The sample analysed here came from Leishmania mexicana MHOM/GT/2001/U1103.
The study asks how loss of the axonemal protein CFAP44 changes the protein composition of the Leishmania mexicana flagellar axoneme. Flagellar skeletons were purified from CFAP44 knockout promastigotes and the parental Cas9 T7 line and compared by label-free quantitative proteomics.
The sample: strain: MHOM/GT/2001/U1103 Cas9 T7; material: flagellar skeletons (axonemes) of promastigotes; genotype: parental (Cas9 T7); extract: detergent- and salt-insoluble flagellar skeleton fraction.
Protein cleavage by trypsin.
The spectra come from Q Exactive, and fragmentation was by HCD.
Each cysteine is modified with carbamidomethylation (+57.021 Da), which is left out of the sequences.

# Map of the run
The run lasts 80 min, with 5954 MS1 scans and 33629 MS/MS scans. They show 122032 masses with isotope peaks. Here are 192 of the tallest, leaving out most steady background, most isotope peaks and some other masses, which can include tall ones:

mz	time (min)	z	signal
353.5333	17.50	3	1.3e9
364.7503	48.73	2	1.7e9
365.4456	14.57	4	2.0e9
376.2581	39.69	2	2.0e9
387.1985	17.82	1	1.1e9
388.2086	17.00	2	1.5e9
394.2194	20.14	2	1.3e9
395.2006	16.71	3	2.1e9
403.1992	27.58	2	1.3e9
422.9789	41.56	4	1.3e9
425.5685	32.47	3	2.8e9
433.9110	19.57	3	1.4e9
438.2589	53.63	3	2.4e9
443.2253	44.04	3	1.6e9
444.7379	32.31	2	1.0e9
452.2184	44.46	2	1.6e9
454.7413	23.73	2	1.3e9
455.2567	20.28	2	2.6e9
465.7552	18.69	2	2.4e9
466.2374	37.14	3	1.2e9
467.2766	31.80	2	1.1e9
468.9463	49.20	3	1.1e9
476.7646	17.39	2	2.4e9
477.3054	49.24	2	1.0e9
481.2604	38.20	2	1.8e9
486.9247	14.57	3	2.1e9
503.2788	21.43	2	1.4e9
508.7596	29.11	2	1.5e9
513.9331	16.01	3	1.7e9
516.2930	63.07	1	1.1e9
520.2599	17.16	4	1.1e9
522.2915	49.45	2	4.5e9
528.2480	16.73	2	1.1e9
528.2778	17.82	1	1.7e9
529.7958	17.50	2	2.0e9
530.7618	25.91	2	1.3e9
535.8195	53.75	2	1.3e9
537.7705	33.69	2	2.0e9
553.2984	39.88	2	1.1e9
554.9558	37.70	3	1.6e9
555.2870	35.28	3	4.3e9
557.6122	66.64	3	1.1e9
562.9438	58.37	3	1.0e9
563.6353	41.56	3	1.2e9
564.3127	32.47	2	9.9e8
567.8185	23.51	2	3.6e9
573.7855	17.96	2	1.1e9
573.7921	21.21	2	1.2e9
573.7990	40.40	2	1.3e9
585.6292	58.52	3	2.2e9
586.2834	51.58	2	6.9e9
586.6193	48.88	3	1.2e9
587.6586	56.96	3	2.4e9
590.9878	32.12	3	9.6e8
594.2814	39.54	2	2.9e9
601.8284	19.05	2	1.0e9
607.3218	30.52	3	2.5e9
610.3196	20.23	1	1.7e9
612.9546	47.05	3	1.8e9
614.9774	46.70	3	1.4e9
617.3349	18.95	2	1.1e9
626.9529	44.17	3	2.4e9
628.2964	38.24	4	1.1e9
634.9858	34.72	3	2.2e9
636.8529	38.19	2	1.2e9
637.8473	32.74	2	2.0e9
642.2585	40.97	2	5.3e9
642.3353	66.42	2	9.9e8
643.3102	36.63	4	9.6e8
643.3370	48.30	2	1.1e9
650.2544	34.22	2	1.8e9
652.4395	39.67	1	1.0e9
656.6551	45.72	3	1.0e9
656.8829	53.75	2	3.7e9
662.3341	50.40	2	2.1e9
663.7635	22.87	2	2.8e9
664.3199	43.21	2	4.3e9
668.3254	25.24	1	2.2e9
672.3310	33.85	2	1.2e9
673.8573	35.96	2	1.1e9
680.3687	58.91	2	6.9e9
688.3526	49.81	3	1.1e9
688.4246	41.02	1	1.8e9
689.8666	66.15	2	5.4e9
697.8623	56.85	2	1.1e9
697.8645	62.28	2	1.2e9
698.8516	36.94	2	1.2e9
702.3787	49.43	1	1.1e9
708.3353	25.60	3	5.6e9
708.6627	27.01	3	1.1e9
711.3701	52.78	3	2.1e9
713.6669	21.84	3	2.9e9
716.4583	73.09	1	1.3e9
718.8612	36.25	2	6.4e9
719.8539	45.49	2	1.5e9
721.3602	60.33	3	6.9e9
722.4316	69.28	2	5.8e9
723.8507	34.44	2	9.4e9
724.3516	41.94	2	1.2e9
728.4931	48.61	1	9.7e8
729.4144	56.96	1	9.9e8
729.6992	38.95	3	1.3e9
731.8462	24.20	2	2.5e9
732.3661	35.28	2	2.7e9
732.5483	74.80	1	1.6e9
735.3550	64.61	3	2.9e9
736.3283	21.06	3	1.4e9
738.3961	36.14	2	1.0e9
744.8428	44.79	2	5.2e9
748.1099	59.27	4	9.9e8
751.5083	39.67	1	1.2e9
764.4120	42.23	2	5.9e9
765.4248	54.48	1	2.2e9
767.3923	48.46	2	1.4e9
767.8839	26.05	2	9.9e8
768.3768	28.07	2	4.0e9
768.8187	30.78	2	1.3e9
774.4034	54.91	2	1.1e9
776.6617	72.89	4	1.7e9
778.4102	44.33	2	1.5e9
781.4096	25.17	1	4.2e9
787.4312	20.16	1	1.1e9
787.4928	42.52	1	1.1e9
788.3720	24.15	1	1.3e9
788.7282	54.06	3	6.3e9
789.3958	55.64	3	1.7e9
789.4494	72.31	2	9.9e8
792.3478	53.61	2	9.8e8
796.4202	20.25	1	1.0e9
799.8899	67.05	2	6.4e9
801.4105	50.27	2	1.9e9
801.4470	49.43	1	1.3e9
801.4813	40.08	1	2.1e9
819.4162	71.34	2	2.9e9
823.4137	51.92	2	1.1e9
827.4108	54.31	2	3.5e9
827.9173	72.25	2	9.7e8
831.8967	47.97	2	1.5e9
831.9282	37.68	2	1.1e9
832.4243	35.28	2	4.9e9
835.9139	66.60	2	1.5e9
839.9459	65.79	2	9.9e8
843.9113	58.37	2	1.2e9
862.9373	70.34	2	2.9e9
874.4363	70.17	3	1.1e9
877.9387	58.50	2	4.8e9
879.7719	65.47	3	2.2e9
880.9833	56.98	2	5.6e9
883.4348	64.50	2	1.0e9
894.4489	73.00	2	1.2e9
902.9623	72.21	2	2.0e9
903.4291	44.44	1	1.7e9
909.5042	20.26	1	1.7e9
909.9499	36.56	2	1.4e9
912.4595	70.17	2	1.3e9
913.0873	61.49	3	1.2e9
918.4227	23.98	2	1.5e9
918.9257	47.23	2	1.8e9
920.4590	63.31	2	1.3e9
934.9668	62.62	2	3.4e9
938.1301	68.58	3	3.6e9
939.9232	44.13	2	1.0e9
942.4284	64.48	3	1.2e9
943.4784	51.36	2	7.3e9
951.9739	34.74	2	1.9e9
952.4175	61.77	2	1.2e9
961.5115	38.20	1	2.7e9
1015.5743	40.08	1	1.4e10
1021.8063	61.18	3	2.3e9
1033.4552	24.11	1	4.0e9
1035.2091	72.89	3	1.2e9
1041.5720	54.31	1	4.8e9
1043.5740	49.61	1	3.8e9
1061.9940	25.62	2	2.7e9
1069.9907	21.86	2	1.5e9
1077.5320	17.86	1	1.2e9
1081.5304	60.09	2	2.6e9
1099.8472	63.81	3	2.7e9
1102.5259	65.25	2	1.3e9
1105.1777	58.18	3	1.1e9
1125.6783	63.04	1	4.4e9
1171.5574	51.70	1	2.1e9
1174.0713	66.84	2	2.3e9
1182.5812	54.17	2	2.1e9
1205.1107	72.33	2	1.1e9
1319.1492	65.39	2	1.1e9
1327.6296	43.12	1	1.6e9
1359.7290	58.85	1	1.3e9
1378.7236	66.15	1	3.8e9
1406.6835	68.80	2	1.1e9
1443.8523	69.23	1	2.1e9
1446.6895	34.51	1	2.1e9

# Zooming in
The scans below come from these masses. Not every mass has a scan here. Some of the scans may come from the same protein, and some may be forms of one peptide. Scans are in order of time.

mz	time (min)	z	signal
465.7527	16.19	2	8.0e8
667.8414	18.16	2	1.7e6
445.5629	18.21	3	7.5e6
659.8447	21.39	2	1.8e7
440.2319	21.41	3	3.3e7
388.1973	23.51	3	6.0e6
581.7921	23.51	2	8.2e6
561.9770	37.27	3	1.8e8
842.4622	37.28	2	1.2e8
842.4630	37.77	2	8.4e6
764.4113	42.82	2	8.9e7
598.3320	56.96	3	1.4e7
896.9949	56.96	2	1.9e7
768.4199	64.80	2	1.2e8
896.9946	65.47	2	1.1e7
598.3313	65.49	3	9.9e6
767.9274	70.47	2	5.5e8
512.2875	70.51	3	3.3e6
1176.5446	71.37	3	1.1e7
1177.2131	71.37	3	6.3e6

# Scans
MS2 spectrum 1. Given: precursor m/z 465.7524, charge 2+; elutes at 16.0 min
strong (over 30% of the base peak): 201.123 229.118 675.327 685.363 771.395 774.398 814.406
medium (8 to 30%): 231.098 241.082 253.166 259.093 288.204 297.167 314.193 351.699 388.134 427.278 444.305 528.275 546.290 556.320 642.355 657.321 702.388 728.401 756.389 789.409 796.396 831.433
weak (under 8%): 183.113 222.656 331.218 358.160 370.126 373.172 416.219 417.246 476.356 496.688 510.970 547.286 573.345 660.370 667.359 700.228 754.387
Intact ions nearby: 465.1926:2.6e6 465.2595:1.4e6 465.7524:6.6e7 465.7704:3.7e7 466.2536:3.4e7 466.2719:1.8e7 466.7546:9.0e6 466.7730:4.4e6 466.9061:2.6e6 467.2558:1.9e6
Best candidate: VEEELRR [very strong]
Peak labels: 331.218 y2, 444.305 y3, 573.345 y4, 702.388 y5, 351.699 y5^2, 831.433 y6, 416.219 y6^2, 229.118 b2, 358.160 b3, 756.389 b6, 314.193 y2-NH3, 427.278 y3-NH3, 556.320 y4-NH3, 685.363 y5-NH3, 814.406 y6-NH3, 201.123 a2, 231.098 int(EE-CO), 241.082 int(EE-H2O), 259.093 int(EE), 370.126 int(EEE-H2O), 388.134 int(EEE), 528.275 int(EELR)

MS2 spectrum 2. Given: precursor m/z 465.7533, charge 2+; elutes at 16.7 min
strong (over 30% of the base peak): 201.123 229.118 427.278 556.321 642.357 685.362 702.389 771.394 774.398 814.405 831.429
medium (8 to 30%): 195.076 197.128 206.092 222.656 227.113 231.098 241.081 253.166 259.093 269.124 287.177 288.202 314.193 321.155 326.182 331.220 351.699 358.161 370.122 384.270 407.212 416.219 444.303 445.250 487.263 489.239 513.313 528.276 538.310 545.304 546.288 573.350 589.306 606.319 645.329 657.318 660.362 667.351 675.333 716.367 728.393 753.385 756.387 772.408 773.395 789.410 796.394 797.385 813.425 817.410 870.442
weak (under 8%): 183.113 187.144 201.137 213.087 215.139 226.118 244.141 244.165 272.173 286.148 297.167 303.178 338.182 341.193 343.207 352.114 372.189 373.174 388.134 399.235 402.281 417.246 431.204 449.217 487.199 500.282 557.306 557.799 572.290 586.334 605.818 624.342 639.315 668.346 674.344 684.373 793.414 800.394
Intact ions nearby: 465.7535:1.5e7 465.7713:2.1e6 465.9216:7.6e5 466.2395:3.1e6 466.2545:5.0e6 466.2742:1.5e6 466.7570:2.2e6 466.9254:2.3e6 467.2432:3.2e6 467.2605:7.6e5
Same precursor as scan 1. Shared peaks include that scan's b6, y2, y3, y4, y5, y5^2, y6 and y6^2.
Best candidate: VEEELRR [very strong]
Peak labels: 331.220 y2, 444.303 y3, 573.350 y4, 287.177 y4^2, 702.389 y5, 351.699 y5^2, 831.429 y6, 416.219 y6^2, 229.118 b2, 358.161 b3, 487.199 b4, 756.387 b6, 314.193 y2-NH3, 427.278 y3-NH3, 556.321 y4-NH3, 684.373 y5-H2O, 685.362 y5-NH3, 813.425 y6-H2O, 814.405 y6-NH3, 407.212 y6-H2O^2, 201.123 a2, 728.393 a6, 231.098 int(EE-CO), 241.081 int(EE-H2O), 259.093 int(EE), 370.122 int(EEE-H2O), 388.134 int(EEE), 399.235 int(ELR), 528.276 int(EELR)

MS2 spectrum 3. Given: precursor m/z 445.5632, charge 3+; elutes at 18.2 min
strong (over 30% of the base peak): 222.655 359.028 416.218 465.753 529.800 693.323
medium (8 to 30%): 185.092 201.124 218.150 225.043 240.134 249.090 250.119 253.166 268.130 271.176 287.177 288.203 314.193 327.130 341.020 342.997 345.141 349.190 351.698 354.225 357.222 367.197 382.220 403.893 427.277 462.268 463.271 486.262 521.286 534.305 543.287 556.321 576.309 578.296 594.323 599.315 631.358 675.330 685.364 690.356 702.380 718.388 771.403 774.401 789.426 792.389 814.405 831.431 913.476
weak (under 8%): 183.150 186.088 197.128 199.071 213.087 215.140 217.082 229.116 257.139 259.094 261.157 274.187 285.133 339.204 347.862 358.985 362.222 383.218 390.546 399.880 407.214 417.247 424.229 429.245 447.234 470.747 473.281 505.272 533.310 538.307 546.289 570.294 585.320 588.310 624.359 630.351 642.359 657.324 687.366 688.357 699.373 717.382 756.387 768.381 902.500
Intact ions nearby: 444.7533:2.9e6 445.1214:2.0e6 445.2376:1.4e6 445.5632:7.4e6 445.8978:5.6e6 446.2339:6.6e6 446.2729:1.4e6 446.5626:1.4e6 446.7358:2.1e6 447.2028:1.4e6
Relative to scan 2, this peptide measures about 404.18 Da heavier. The peaks in common include that scan's y4^2, y5^2, y6 and y6^2.
Best candidate: M(+15.99)EKVEEELRR [very strong]
Peak labels: 222.655 y3^2, 287.177 y4^2, 351.698 y5^2, 831.431 y6, 416.218 y6^2, 465.753 y7^2, 529.800 y8^2, 594.323 y9^2, 314.193 y2-NH3, 427.277 y3-NH3, 556.321 y4-NH3, 685.364 y5-NH3, 814.405 y6-NH3, 407.214 y6-H2O^2, 913.476 y7-NH3, 521.286 y8-NH3^2, 585.320 y9-H2O^2, 213.087 b2-CH4SO, 249.090 a2, 424.229 precursor-CH4SO^3
Probable co-eluting peptide: VVDTQMAK/2 at m/z 446.24, with 218.150 y2, 349.190 y3, 578.296 y5, 693.323 y6, 792.389 y7

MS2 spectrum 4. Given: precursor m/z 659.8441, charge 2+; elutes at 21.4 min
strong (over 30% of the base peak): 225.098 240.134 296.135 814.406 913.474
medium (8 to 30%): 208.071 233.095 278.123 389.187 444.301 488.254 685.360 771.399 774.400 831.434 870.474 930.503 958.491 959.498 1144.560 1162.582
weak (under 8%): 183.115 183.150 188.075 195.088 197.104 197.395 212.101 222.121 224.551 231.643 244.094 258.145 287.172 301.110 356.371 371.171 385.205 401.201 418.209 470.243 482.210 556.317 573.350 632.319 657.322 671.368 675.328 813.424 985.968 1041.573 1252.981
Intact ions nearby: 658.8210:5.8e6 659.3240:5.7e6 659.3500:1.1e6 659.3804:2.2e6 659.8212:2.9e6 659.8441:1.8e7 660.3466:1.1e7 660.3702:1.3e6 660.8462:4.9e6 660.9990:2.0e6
Against scan 2, the neutral mass is about 388.18 Da heavier. The peaks in common include scan 2's y3, y4 and y6. Shifted by that mass: that scan's b6 to 1144.560 (b9 here).
Best candidate: MEKVEEELRR [very strong]
Peak labels: 444.301 y3, 573.350 y4, 831.434 y6, 930.503 y7, 389.187 b3, 488.254 b4, 1144.560 b9, 556.317 y4-NH3, 685.360 y5-NH3, 813.424 y6-H2O, 814.406 y6-NH3, 913.474 y7-NH3, 1041.573 y8-NH3, 371.171 b3-H2O, 470.243 b4-H2O, 233.095 a2

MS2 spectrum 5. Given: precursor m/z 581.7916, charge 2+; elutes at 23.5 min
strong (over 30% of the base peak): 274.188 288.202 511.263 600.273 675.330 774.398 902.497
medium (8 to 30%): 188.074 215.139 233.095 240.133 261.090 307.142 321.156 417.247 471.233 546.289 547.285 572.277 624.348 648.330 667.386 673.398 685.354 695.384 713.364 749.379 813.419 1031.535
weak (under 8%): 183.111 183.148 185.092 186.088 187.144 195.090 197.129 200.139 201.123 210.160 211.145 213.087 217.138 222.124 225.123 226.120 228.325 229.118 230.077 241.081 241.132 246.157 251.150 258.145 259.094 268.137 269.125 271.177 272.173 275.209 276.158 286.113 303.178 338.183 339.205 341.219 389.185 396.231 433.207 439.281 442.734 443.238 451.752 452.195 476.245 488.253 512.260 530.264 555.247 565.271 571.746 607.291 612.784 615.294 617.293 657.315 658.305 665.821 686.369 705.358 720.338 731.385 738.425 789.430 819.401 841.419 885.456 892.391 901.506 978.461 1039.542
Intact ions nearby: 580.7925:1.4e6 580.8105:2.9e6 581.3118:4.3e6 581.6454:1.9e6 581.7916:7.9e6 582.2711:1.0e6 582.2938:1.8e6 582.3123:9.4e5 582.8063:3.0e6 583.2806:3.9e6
Against scan 4, this peptide measures about 156.11 Da lighter. The peaks in common include that scan's b3 and b4. Moved by the same mass: that scan's y3 to 288.202 (y2 here), y4 to 417.247 (y3 here), y6 to 675.330 (y5 here), y7 to 774.398 (y6 here).
Best candidate: MEKVEEELR [very strong]
Peak labels: 288.202 y2, 417.247 y3, 546.289 y4, 675.330 y5, 774.398 y6, 902.497 y7, 451.752 y7^2, 1031.535 y8, 261.090 b2, 389.185 b3, 488.253 b4, 617.293 b5, 271.177 y2-NH3, 657.315 y5-H2O, 658.305 y5-NH3, 443.238 y7-NH3^2, 600.273 b5-NH3, 233.095 a2, 201.123 int(VE-CO), 229.118 int(VE), 240.133 int(EK-H2O), 241.081 int(EE-H2O), 258.145 int(EK), 259.094 int(EE)

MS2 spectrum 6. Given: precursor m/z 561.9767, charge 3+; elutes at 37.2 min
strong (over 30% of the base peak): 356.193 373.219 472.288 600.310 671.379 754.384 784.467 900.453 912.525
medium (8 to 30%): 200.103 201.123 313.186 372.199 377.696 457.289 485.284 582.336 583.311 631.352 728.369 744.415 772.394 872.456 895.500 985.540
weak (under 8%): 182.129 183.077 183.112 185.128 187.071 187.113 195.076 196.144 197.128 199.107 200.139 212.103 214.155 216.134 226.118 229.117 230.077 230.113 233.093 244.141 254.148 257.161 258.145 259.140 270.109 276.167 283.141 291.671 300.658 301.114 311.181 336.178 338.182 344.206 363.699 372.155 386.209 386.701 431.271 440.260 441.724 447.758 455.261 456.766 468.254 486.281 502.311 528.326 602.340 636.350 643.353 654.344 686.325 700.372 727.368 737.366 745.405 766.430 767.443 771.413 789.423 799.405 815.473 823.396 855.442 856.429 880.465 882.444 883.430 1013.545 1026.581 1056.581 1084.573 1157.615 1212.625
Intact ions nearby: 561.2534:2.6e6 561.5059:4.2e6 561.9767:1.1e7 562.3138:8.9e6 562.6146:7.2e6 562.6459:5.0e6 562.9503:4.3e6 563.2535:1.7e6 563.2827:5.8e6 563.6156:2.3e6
Best candidate: RSQLDATQLAQVPTR [very strong]
Peak labels: 276.167 y2, 373.219 y3, 187.113 y3^2, 472.288 y4, 671.379 y6, 784.467 y7, 912.525 y8, 456.766 y8^2, 244.141 b2, 372.199 b3, 485.284 b4, 600.310 b5, 300.658 b5^2, 336.178 b6^2, 772.394 b7, 386.701 b7^2, 900.453 b8, 1013.545 b9, 1084.573 b10, 1212.625 b11, 259.140 y2-NH3, 356.193 y3-NH3, 455.261 y4-NH3, 582.336 y5-H2O, 291.671 y5-H2O^2, 767.443 y7-NH3, 895.500 y8-NH3, 447.758 y8-H2O^2, 468.254 b4-NH3, 754.384 b7-H2O, 377.696 b7-H2O^2, 882.444 b8-H2O, 883.430 b8-NH3, 441.724 b8-H2O^2, 344.206 a3, 457.289 a4, 872.456 a8, 985.540 a9, 1056.581 a10, 185.128 int(LA), 187.071 int(DA), 197.128 int(VP), 199.107 int(PT), 200.103 int(AQ), 201.123 int(LD-CO), 212.103 int(TQ-H2O), 229.117 int(LD), 230.113 int(TQ), 313.186 int(QLA)

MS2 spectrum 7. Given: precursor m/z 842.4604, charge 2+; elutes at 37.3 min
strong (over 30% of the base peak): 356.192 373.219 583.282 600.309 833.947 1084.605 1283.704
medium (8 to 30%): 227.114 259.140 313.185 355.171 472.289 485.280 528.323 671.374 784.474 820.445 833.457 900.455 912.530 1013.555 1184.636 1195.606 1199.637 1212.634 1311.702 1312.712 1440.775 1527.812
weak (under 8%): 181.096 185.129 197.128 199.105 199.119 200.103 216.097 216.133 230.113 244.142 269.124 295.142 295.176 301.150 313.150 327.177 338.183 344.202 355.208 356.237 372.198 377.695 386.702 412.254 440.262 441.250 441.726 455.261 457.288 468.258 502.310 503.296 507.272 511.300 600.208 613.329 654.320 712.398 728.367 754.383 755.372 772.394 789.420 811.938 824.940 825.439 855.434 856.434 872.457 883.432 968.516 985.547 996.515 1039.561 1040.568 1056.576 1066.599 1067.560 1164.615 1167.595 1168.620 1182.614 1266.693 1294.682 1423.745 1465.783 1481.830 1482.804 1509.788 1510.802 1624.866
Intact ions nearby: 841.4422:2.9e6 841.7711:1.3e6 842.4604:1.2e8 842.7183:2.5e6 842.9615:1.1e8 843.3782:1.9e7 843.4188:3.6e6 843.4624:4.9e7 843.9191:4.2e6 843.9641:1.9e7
The same neutral mass as scan 6, in a different charge state and at about the same time. Recurring here: scan 6's b7^2, b8, b11, y3, y4, y6, y7 and y8.
Best candidate: RSQLDATQLAQVPTR [very strong]
Peak labels: 373.219 y3, 472.289 y4, 671.374 y6, 784.474 y7, 912.530 y8, 1084.605 y10, 1199.637 y11, 1312.712 y12, 1440.775 y13, 1527.812 y14, 244.142 b2, 372.198 b3, 485.280 b4, 600.309 b5, 772.394 b7, 386.702 b7^2, 900.455 b8, 507.272 b9^2, 1212.634 b11, 1311.702 b12, 1509.788 b14, 259.140 y2-NH3, 355.208 y3-H2O, 356.192 y3-NH3, 455.261 y4-NH3, 1066.599 y10-H2O, 1182.614 y11-NH3, 1423.745 y13-NH3, 1510.802 y14-NH3, 227.114 b2-NH3, 355.171 b3-NH3, 468.258 b4-NH3, 583.282 b5-NH3, 654.320 b6-NH3, 754.383 b7-H2O, 755.372 b7-NH3, 377.695 b7-H2O^2, 883.432 b8-NH3, 441.726 b8-H2O^2, 996.515 b9-NH3, 1067.560 b10-NH3, 1195.606 b11-NH3, 1294.682 b12-NH3, 344.202 a3, 457.288 a4, 872.457 a8, 1184.636 a11, 1283.704 a12, 833.457 precursor-H2O^2, 833.947 precursor-NH3^2, 185.129 int(LA), 197.128 int(VP), 200.103 int(AQ), 216.097 int(SQ), 230.113 int(TQ), 301.150 int(ATQ), 313.185 int(QLA), 412.254 int(LAQV)

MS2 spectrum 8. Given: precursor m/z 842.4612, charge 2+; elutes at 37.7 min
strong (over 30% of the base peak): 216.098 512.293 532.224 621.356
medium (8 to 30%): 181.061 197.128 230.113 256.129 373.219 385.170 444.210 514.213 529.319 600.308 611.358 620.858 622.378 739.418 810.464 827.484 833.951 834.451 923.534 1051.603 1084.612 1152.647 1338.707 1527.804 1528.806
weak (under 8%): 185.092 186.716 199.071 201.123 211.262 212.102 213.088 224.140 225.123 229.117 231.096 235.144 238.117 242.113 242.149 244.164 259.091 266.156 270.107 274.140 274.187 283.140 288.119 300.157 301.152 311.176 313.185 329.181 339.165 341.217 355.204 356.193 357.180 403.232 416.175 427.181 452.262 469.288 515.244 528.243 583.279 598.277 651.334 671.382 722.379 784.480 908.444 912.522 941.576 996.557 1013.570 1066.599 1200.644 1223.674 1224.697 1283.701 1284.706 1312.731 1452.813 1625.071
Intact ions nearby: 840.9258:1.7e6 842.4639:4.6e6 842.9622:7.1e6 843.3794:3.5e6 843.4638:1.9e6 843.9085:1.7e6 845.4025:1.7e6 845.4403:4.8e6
The same neutral mass and time as scan 6, whose b5, y3, y6, y7 and y8 are here too. So this is probably the same peptide, although on its own this scan gives no match.
Best candidate: no confident match

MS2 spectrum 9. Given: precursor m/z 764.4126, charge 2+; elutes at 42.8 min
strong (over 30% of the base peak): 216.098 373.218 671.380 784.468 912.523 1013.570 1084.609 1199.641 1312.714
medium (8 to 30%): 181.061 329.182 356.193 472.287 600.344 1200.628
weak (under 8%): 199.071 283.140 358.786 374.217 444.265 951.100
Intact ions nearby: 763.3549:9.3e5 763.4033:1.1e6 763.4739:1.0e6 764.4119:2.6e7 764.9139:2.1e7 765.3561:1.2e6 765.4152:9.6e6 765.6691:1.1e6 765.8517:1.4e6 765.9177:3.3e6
Relative to scan 7, the neutral mass is about 156.10 Da lighter. Recurring here: scan 7's y3, y4, y6, y7, y8, y10, y11 and y12. Moved by the same mass: scan 7's b3 to 216.098 (b2 here), b4 to 329.182 (b3 here).
Best candidate: SQLDATQLAQVPTR [very strong]
Peak labels: 373.218 y3, 472.287 y4, 600.344 y5, 671.380 y6, 784.468 y7, 912.523 y8, 1013.570 y9, 1084.609 y10, 1199.641 y11, 1312.714 y12, 216.098 b2, 329.182 b3, 356.193 y3-NH3, 199.071 b2-NH3

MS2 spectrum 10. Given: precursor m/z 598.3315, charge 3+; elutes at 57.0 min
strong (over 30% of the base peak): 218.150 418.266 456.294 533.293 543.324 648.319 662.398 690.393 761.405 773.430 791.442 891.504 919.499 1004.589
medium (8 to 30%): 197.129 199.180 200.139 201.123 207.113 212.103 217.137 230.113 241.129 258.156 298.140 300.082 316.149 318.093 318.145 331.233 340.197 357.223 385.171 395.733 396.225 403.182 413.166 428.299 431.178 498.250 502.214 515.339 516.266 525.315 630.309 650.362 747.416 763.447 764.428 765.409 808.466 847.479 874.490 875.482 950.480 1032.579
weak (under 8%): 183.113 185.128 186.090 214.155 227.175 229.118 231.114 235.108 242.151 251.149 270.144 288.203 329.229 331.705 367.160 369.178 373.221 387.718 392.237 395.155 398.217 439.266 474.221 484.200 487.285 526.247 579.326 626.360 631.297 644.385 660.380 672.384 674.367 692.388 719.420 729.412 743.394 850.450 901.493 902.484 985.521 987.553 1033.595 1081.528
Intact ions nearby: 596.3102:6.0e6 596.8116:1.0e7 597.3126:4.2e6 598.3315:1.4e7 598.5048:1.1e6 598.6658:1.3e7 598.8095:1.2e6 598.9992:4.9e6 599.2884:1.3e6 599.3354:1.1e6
Best candidate: TRVVSFTQLIDN(+0.98)SIAK [very strong]
Peak labels: 218.150 y2, 331.233 y3, 418.266 y4, 533.293 y5, 648.319 y6, 761.405 y7, 874.490 y8, 258.156 b2, 357.223 b3, 456.294 b4, 543.324 b5, 690.393 b6, 791.442 b7, 396.225 b7^2, 919.499 b8, 1032.579 b9, 200.139 y2-H2O, 201.123 y2-NH3, 516.266 y5-NH3, 630.309 y6-H2O, 631.297 y6-NH3, 316.149 y6-NH3^2, 743.394 y7-H2O, 985.521 y9-NH3, 241.129 b2-NH3, 340.197 b3-NH3, 439.266 b4-NH3, 525.315 b5-H2O, 672.384 b6-H2O, 773.430 b7-H2O, 901.493 b8-H2O, 329.229 a3, 428.299 a4, 662.398 a6, 763.447 a7, 891.504 a8, 1004.589 a9, 185.128 int(IA), 199.180 int(LI-CO), 207.113 int(SF-CO), 212.103 int(TQ-H2O), 214.155 int(QL-CO), 227.175 int(LI), 229.118 int(ID), 230.113 int(TQ), 235.108 int(SF), 242.151 int(QL), 300.082 int(DN(+0.98)S-H2O), 318.093 int(DN(+0.98)S), 431.178 int(IDN(+0.98)S), 231.114 int(TQ) isotope

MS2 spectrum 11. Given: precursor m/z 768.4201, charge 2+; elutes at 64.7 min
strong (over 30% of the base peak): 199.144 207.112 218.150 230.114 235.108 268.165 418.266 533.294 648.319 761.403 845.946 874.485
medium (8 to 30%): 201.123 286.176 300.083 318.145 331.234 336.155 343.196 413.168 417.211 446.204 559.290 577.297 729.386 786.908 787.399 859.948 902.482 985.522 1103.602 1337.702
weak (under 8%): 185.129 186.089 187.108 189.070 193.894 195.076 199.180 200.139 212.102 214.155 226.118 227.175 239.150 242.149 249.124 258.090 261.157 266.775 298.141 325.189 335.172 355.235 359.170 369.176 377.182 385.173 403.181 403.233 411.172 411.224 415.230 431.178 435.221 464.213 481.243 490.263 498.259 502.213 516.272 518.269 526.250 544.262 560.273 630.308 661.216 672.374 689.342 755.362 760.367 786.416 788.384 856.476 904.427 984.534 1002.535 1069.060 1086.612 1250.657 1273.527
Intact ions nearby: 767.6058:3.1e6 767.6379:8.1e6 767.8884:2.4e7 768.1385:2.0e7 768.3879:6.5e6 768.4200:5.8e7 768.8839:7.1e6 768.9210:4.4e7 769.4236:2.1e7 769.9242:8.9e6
Relative to scan 10, this peptide measures about 257.15 Da lighter. Recurring here: that scan's y2, y3, y4, y5, y6, y7 and y8. Shifted by that mass: scan 10's b4 to 199.144 (b2 here), b5 to 286.176 (b3 here).
Best candidate: VVSFTQLIDN(+0.98)SIAK [very strong]
Peak labels: 218.150 y2, 331.234 y3, 418.266 y4, 533.294 y5, 648.319 y6, 761.403 y7, 874.485 y8, 1002.535 y9, 1103.602 y10, 1250.657 y11, 1337.702 y12, 199.144 b2, 286.176 b3, 200.139 y2-H2O, 201.123 y2-NH3, 630.308 y6-H2O, 856.476 y8-H2O, 984.534 y9-H2O, 268.165 b3-H2O, 415.230 b4-H2O, 185.129 int(IA), 187.108 int(VS), 199.180 int(LI-CO), 207.112 int(SF-CO), 212.102 int(TQ-H2O), 214.155 int(QL-CO), 227.175 int(LI), 230.114 int(TQ), 235.108 int(SF), 242.149 int(QL), 249.124 int(FT), 318.145 int(SFT-H2O), 325.189 int(TQL-H2O), 336.155 int(SFT), 343.196 int(TQL), 355.235 int(QLI), 359.170 int(FTQ-H2O), 377.182 int(FTQ), 431.178 int(IDN(+0.98)S), 435.221 int(VSFT), 464.213 int(SFTQ), 490.263 int(FTQL)

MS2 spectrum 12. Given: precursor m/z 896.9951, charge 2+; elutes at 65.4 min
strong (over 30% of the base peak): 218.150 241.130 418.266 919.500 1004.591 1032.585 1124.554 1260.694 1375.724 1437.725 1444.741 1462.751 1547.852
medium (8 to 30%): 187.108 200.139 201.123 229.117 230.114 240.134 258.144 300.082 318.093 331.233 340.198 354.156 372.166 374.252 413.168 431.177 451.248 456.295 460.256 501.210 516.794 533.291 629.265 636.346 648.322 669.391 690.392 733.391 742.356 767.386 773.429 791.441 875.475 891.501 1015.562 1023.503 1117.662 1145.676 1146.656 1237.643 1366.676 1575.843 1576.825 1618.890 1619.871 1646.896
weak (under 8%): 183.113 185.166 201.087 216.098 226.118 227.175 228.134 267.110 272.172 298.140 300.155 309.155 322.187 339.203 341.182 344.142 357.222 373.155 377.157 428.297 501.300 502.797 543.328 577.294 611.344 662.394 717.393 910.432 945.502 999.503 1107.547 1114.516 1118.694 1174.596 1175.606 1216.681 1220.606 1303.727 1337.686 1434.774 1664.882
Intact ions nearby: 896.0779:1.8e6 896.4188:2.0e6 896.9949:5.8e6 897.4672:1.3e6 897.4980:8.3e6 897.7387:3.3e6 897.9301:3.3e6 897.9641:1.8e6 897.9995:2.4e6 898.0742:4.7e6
The same neutral mass as scan 10, at another charge, but 8 min later. Shared peaks include that scan's b7, b8, b9, y2, y3, y4, y5 and y6.
Best candidate: TRVVSFTQLIDN(+0.98)SIAK [very strong]
Peak labels: 218.150 y2, 331.233 y3, 418.266 y4, 533.291 y5, 648.322 y6, 1337.686 y12, 357.222 b3, 456.295 b4, 543.328 b5, 690.392 b6, 791.441 b7, 919.500 b8, 460.256 b8^2, 1032.585 b9, 516.794 b9^2, 1145.676 b10, 1260.694 b11, 1375.724 b12, 1462.751 b13, 1575.843 b14, 1646.896 b15, 200.139 y2-H2O, 201.123 y2-NH3, 241.130 b2-NH3, 340.198 b3-NH3, 773.429 b7-H2O, 451.248 b8-H2O^2, 1015.562 b9-NH3, 1444.741 b13-H2O, 428.297 a4, 662.394 a6, 891.501 a8, 1004.591 a9, 1547.852 a14, 1618.890 a15, 187.108 int(VS), 227.175 int(LI), 229.117 int(ID), 230.114 int(TQ), 300.082 int(DN(+0.98)S-H2O), 318.093 int(DN(+0.98)S), 344.142 int(IDN(+0.98)), 431.177 int(IDN(+0.98)S)

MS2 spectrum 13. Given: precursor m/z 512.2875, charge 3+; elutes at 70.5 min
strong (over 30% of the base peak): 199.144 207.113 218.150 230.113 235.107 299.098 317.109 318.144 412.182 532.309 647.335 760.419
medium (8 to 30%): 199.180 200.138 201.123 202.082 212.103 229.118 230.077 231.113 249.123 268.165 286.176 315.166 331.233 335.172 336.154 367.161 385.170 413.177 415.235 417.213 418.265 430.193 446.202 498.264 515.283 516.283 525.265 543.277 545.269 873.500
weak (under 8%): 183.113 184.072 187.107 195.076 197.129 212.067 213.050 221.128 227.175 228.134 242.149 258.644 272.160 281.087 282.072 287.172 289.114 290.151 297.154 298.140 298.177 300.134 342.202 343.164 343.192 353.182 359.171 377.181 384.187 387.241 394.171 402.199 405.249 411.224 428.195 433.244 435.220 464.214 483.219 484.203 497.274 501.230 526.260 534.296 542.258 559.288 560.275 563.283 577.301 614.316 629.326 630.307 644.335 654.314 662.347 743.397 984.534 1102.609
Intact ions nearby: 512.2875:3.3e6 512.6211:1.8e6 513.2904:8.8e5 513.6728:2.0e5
Relative to scan 11, the neutral mass is about 0.98 Da lighter. The peaks in common include scan 11's b2, b3, y2, y3 and y4. Shifted by that mass: that scan's y5 to 532.309, y6 to 647.335, y7 to 760.419, y8 to 873.500, y10 to 1102.609.
Best candidate: VVSFTQLIDNSIAK [very strong]
Peak labels: 218.150 y2, 331.233 y3, 418.265 y4, 532.309 y5, 647.335 y6, 760.419 y7, 873.500 y8, 1102.609 y10, 199.144 b2, 286.176 b3, 433.244 b4, 534.296 b5, 662.347 b6, 200.138 y2-H2O, 201.123 y2-NH3, 515.283 y5-NH3, 629.326 y6-H2O, 630.307 y6-NH3, 315.166 y6-H2O^2, 743.397 y7-NH3, 984.534 y9-NH3, 268.165 b3-H2O, 415.235 b4-H2O, 516.283 b5-H2O, 644.335 b6-H2O, 405.249 a4, 272.160 int(SIA), 299.098 int(DNS-H2O), 317.109 int(DNS), 318.144 int(SFT-H2O), 336.154 int(SFT), 342.202 int(LID), 359.171 int(FTQ-H2O), 377.181 int(FTQ), 430.193 int(IDNS), 435.220 int(VSFT), 464.214 int(SFTQ)

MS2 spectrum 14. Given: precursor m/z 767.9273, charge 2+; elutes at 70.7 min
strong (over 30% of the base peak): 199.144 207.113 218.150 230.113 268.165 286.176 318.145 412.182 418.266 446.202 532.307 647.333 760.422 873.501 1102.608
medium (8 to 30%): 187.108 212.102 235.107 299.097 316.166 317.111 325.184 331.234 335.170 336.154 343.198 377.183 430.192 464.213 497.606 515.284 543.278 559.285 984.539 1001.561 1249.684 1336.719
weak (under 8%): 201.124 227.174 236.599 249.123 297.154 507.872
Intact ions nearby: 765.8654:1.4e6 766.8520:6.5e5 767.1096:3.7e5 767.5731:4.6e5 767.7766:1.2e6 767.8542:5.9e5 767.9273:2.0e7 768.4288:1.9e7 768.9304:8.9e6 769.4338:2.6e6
Same neutral mass as scan 13, at another charge and at about the same time. The peaks in common include scan 13's y2, y3, y4, y5, y6, y7, y8 and y10.
Best candidate: VVSFTQLIDNSIAK [very strong]
Peak labels: 218.150 y2, 331.234 y3, 418.266 y4, 532.307 y5, 647.333 y6, 760.422 y7, 873.501 y8, 1001.561 y9, 1102.608 y10, 1249.684 y11, 1336.719 y12, 199.144 b2, 286.176 b3, 201.124 y2-NH3, 515.284 y5-NH3, 984.539 y9-NH3, 268.165 b3-H2O, 187.108 int(VS), 207.113 int(SF-CO), 212.102 int(TQ-H2O), 227.174 int(LI), 230.113 int(TQ), 235.107 int(SF), 249.123 int(FT), 299.097 int(DNS-H2O), 317.111 int(DNS), 318.145 int(SFT-H2O), 325.184 int(TQL-H2O), 336.154 int(SFT), 343.198 int(TQL), 377.183 int(FTQ), 430.192 int(IDNS), 464.213 int(SFTQ)

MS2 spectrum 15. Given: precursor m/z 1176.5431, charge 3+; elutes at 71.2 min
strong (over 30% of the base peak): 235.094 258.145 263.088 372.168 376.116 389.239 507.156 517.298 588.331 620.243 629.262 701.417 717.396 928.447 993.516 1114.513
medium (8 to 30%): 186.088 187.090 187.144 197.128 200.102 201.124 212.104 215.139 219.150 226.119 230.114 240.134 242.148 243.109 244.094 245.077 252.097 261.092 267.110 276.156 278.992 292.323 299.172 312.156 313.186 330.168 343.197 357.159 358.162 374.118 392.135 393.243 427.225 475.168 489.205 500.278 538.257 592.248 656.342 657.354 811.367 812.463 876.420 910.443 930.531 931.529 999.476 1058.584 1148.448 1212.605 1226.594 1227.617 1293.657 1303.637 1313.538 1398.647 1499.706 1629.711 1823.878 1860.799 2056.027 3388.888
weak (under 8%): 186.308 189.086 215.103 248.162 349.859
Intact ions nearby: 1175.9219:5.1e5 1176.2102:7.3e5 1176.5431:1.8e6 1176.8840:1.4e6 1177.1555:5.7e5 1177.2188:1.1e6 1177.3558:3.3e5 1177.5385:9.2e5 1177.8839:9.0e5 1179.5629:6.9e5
Best candidate: MMEDIMNATQIQNALASTDDQM(+15.99)QTQLAQLEK picked at isotope +1 [very weak] or MMEDIMN(+0.98)ATQIQNALASTDDQM(+15.99)QTQLAQLEK [very weak] or MMEDIMNATQIQN(+0.98)ALASTDDQM(+15.99)QTQLAQLEK [very weak] or MMEDIMNATQ(+0.98)IQNALASTDDQM(+15.99)QTQLAQLEK [very weak]
Peak labels under the best match: 276.156 y2, 389.239 y3, 517.298 y4, 588.331 y5, 701.417 y6, 930.531 y8, 1058.584 y9, 876.420 y15^2, 263.088 b2, 392.135 b3, 507.156 b4, 620.243 b5, 258.145 y2-H2O, 500.278 y4-NH3, 812.463 y7-NH3, 245.077 b2-H2O, 374.118 b3-H2O, 1148.448 b10-NH3, 235.094 a2, 592.248 a5, 299.172 int(NAL), 313.186 int(QLA), 343.197 int(TQI), 358.162 int(EDI), 376.116 int(MED), 489.205 int(MEDI), 931.529 y8 isotope

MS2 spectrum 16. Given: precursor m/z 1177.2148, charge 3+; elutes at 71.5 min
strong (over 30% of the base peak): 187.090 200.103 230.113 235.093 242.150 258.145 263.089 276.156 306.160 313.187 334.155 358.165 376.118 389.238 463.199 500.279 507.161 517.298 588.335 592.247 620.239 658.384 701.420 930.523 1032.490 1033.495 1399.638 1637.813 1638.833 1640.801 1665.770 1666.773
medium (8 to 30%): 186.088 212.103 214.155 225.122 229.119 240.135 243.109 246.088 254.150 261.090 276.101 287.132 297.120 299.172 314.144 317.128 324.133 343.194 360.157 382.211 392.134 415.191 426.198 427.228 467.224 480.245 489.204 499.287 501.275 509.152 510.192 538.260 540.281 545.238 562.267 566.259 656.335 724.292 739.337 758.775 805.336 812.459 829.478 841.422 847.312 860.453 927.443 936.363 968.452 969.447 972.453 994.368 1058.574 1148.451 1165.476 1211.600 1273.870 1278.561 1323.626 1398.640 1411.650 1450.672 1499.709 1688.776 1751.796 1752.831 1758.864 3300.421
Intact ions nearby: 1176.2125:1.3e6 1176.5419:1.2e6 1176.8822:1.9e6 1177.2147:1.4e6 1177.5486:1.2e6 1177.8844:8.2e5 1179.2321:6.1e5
Best candidate: MMEDIMNATQIQNALASTDDQM(+15.99)QTQLAQLEK picked at isotope +3 [strong] or MMEDIMNATQIQN(+0.98)ALASTDDQM(+15.99)QTQLAQLEK picked at isotope +2 [very weak]
Peak labels under the best match: 276.156 y2, 389.238 y3, 517.298 y4, 588.335 y5, 701.420 y6, 829.478 y7, 930.523 y8, 1058.574 y9, 1751.796 y15, 968.452 y17^2, 263.089 b2, 392.134 b3, 507.161 b4, 620.239 b5, 936.363 b8, 1165.476 b10, 1278.561 b11, 258.145 y2-H2O, 499.287 y4-H2O, 500.279 y4-NH3, 812.459 y7-NH3, 847.312 b7-H2O, 1148.451 b10-NH3, 235.093 a2, 592.247 a5, 299.172 int(NAL), 313.187 int(QLA), 314.144 int(QNA), 317.128 int(MNA), 360.157 int(DIM), 376.118 int(MED), 415.191 int(NATQ), 427.228 int(IQNA), 489.204 int(MEDI)

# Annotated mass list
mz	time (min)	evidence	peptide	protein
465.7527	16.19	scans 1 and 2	VEEELRR	Paraflagellar rod protein 1D (E9ALP7)
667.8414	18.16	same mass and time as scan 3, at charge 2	M(+15.99)EKVEEELRR	Paraflagellar rod protein 1D (E9ALP7)
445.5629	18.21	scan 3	M(+15.99)EKVEEELRR	Paraflagellar rod protein 1D (E9ALP7)
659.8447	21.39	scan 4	MEKVEEELRR	Paraflagellar rod protein 1D (E9ALP7)
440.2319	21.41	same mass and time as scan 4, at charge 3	MEKVEEELRR	Paraflagellar rod protein 1D (E9ALP7)
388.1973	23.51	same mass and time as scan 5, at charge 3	MEKVEEELR	Paraflagellar rod protein 1D (E9ALP7)
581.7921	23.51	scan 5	MEKVEEELR	Paraflagellar rod protein 1D (E9ALP7)
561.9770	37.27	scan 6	RSQLDATQLAQVPTR	Paraflagellar rod protein 1D (E9ALP7)
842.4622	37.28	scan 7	RSQLDATQLAQVPTR	Paraflagellar rod protein 1D (E9ALP7)
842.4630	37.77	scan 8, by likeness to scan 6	RSQLDATQLAQVPTR	Paraflagellar rod protein 1D (E9ALP7)
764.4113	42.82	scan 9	SQLDATQLAQVPTR	Paraflagellar rod protein 1D (E9ALP7)
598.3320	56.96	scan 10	TRVVSFTQLIDN(+0.98)SIAK	Paraflagellar rod protein 1D (E9ALP7)
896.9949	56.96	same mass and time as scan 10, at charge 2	TRVVSFTQLIDN(+0.98)SIAK	Paraflagellar rod protein 1D (E9ALP7)
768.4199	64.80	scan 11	VVSFTQLIDN(+0.98)SIAK	Paraflagellar rod protein 1D (E9ALP7)
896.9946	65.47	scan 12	TRVVSFTQLIDN(+0.98)SIAK	Paraflagellar rod protein 1D (E9ALP7)
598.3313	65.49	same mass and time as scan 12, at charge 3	TRVVSFTQLIDN(+0.98)SIAK	Paraflagellar rod protein 1D (E9ALP7)
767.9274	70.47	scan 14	VVSFTQLIDNSIAK	Paraflagellar rod protein 1D (E9ALP7)
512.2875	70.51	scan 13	VVSFTQLIDNSIAK	Paraflagellar rod protein 1D (E9ALP7)
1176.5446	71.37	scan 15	MMEDIMNATQIQNALASTDDQM(+15.99)QTQLAQLEK picked at isotope +1 (uncertain)	Paraflagellar rod protein 1D (E9ALP7)
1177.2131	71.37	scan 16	MMEDIMNATQIQNALASTDDQM(+15.99)QTQLAQLEK picked at isotope +3	Paraflagellar rod protein 1D (E9ALP7)

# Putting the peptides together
- Scans 1, 2, 3, 4, 5, 6, 7, 9, 10, 11, 12, 13, 14, 15 and 16: 8 peptides of Paraflagellar rod protein 1D (LMXM_08_29_1760, E9ALP7). These scans cover residues 123-162 and 166-196 of its 595 residues.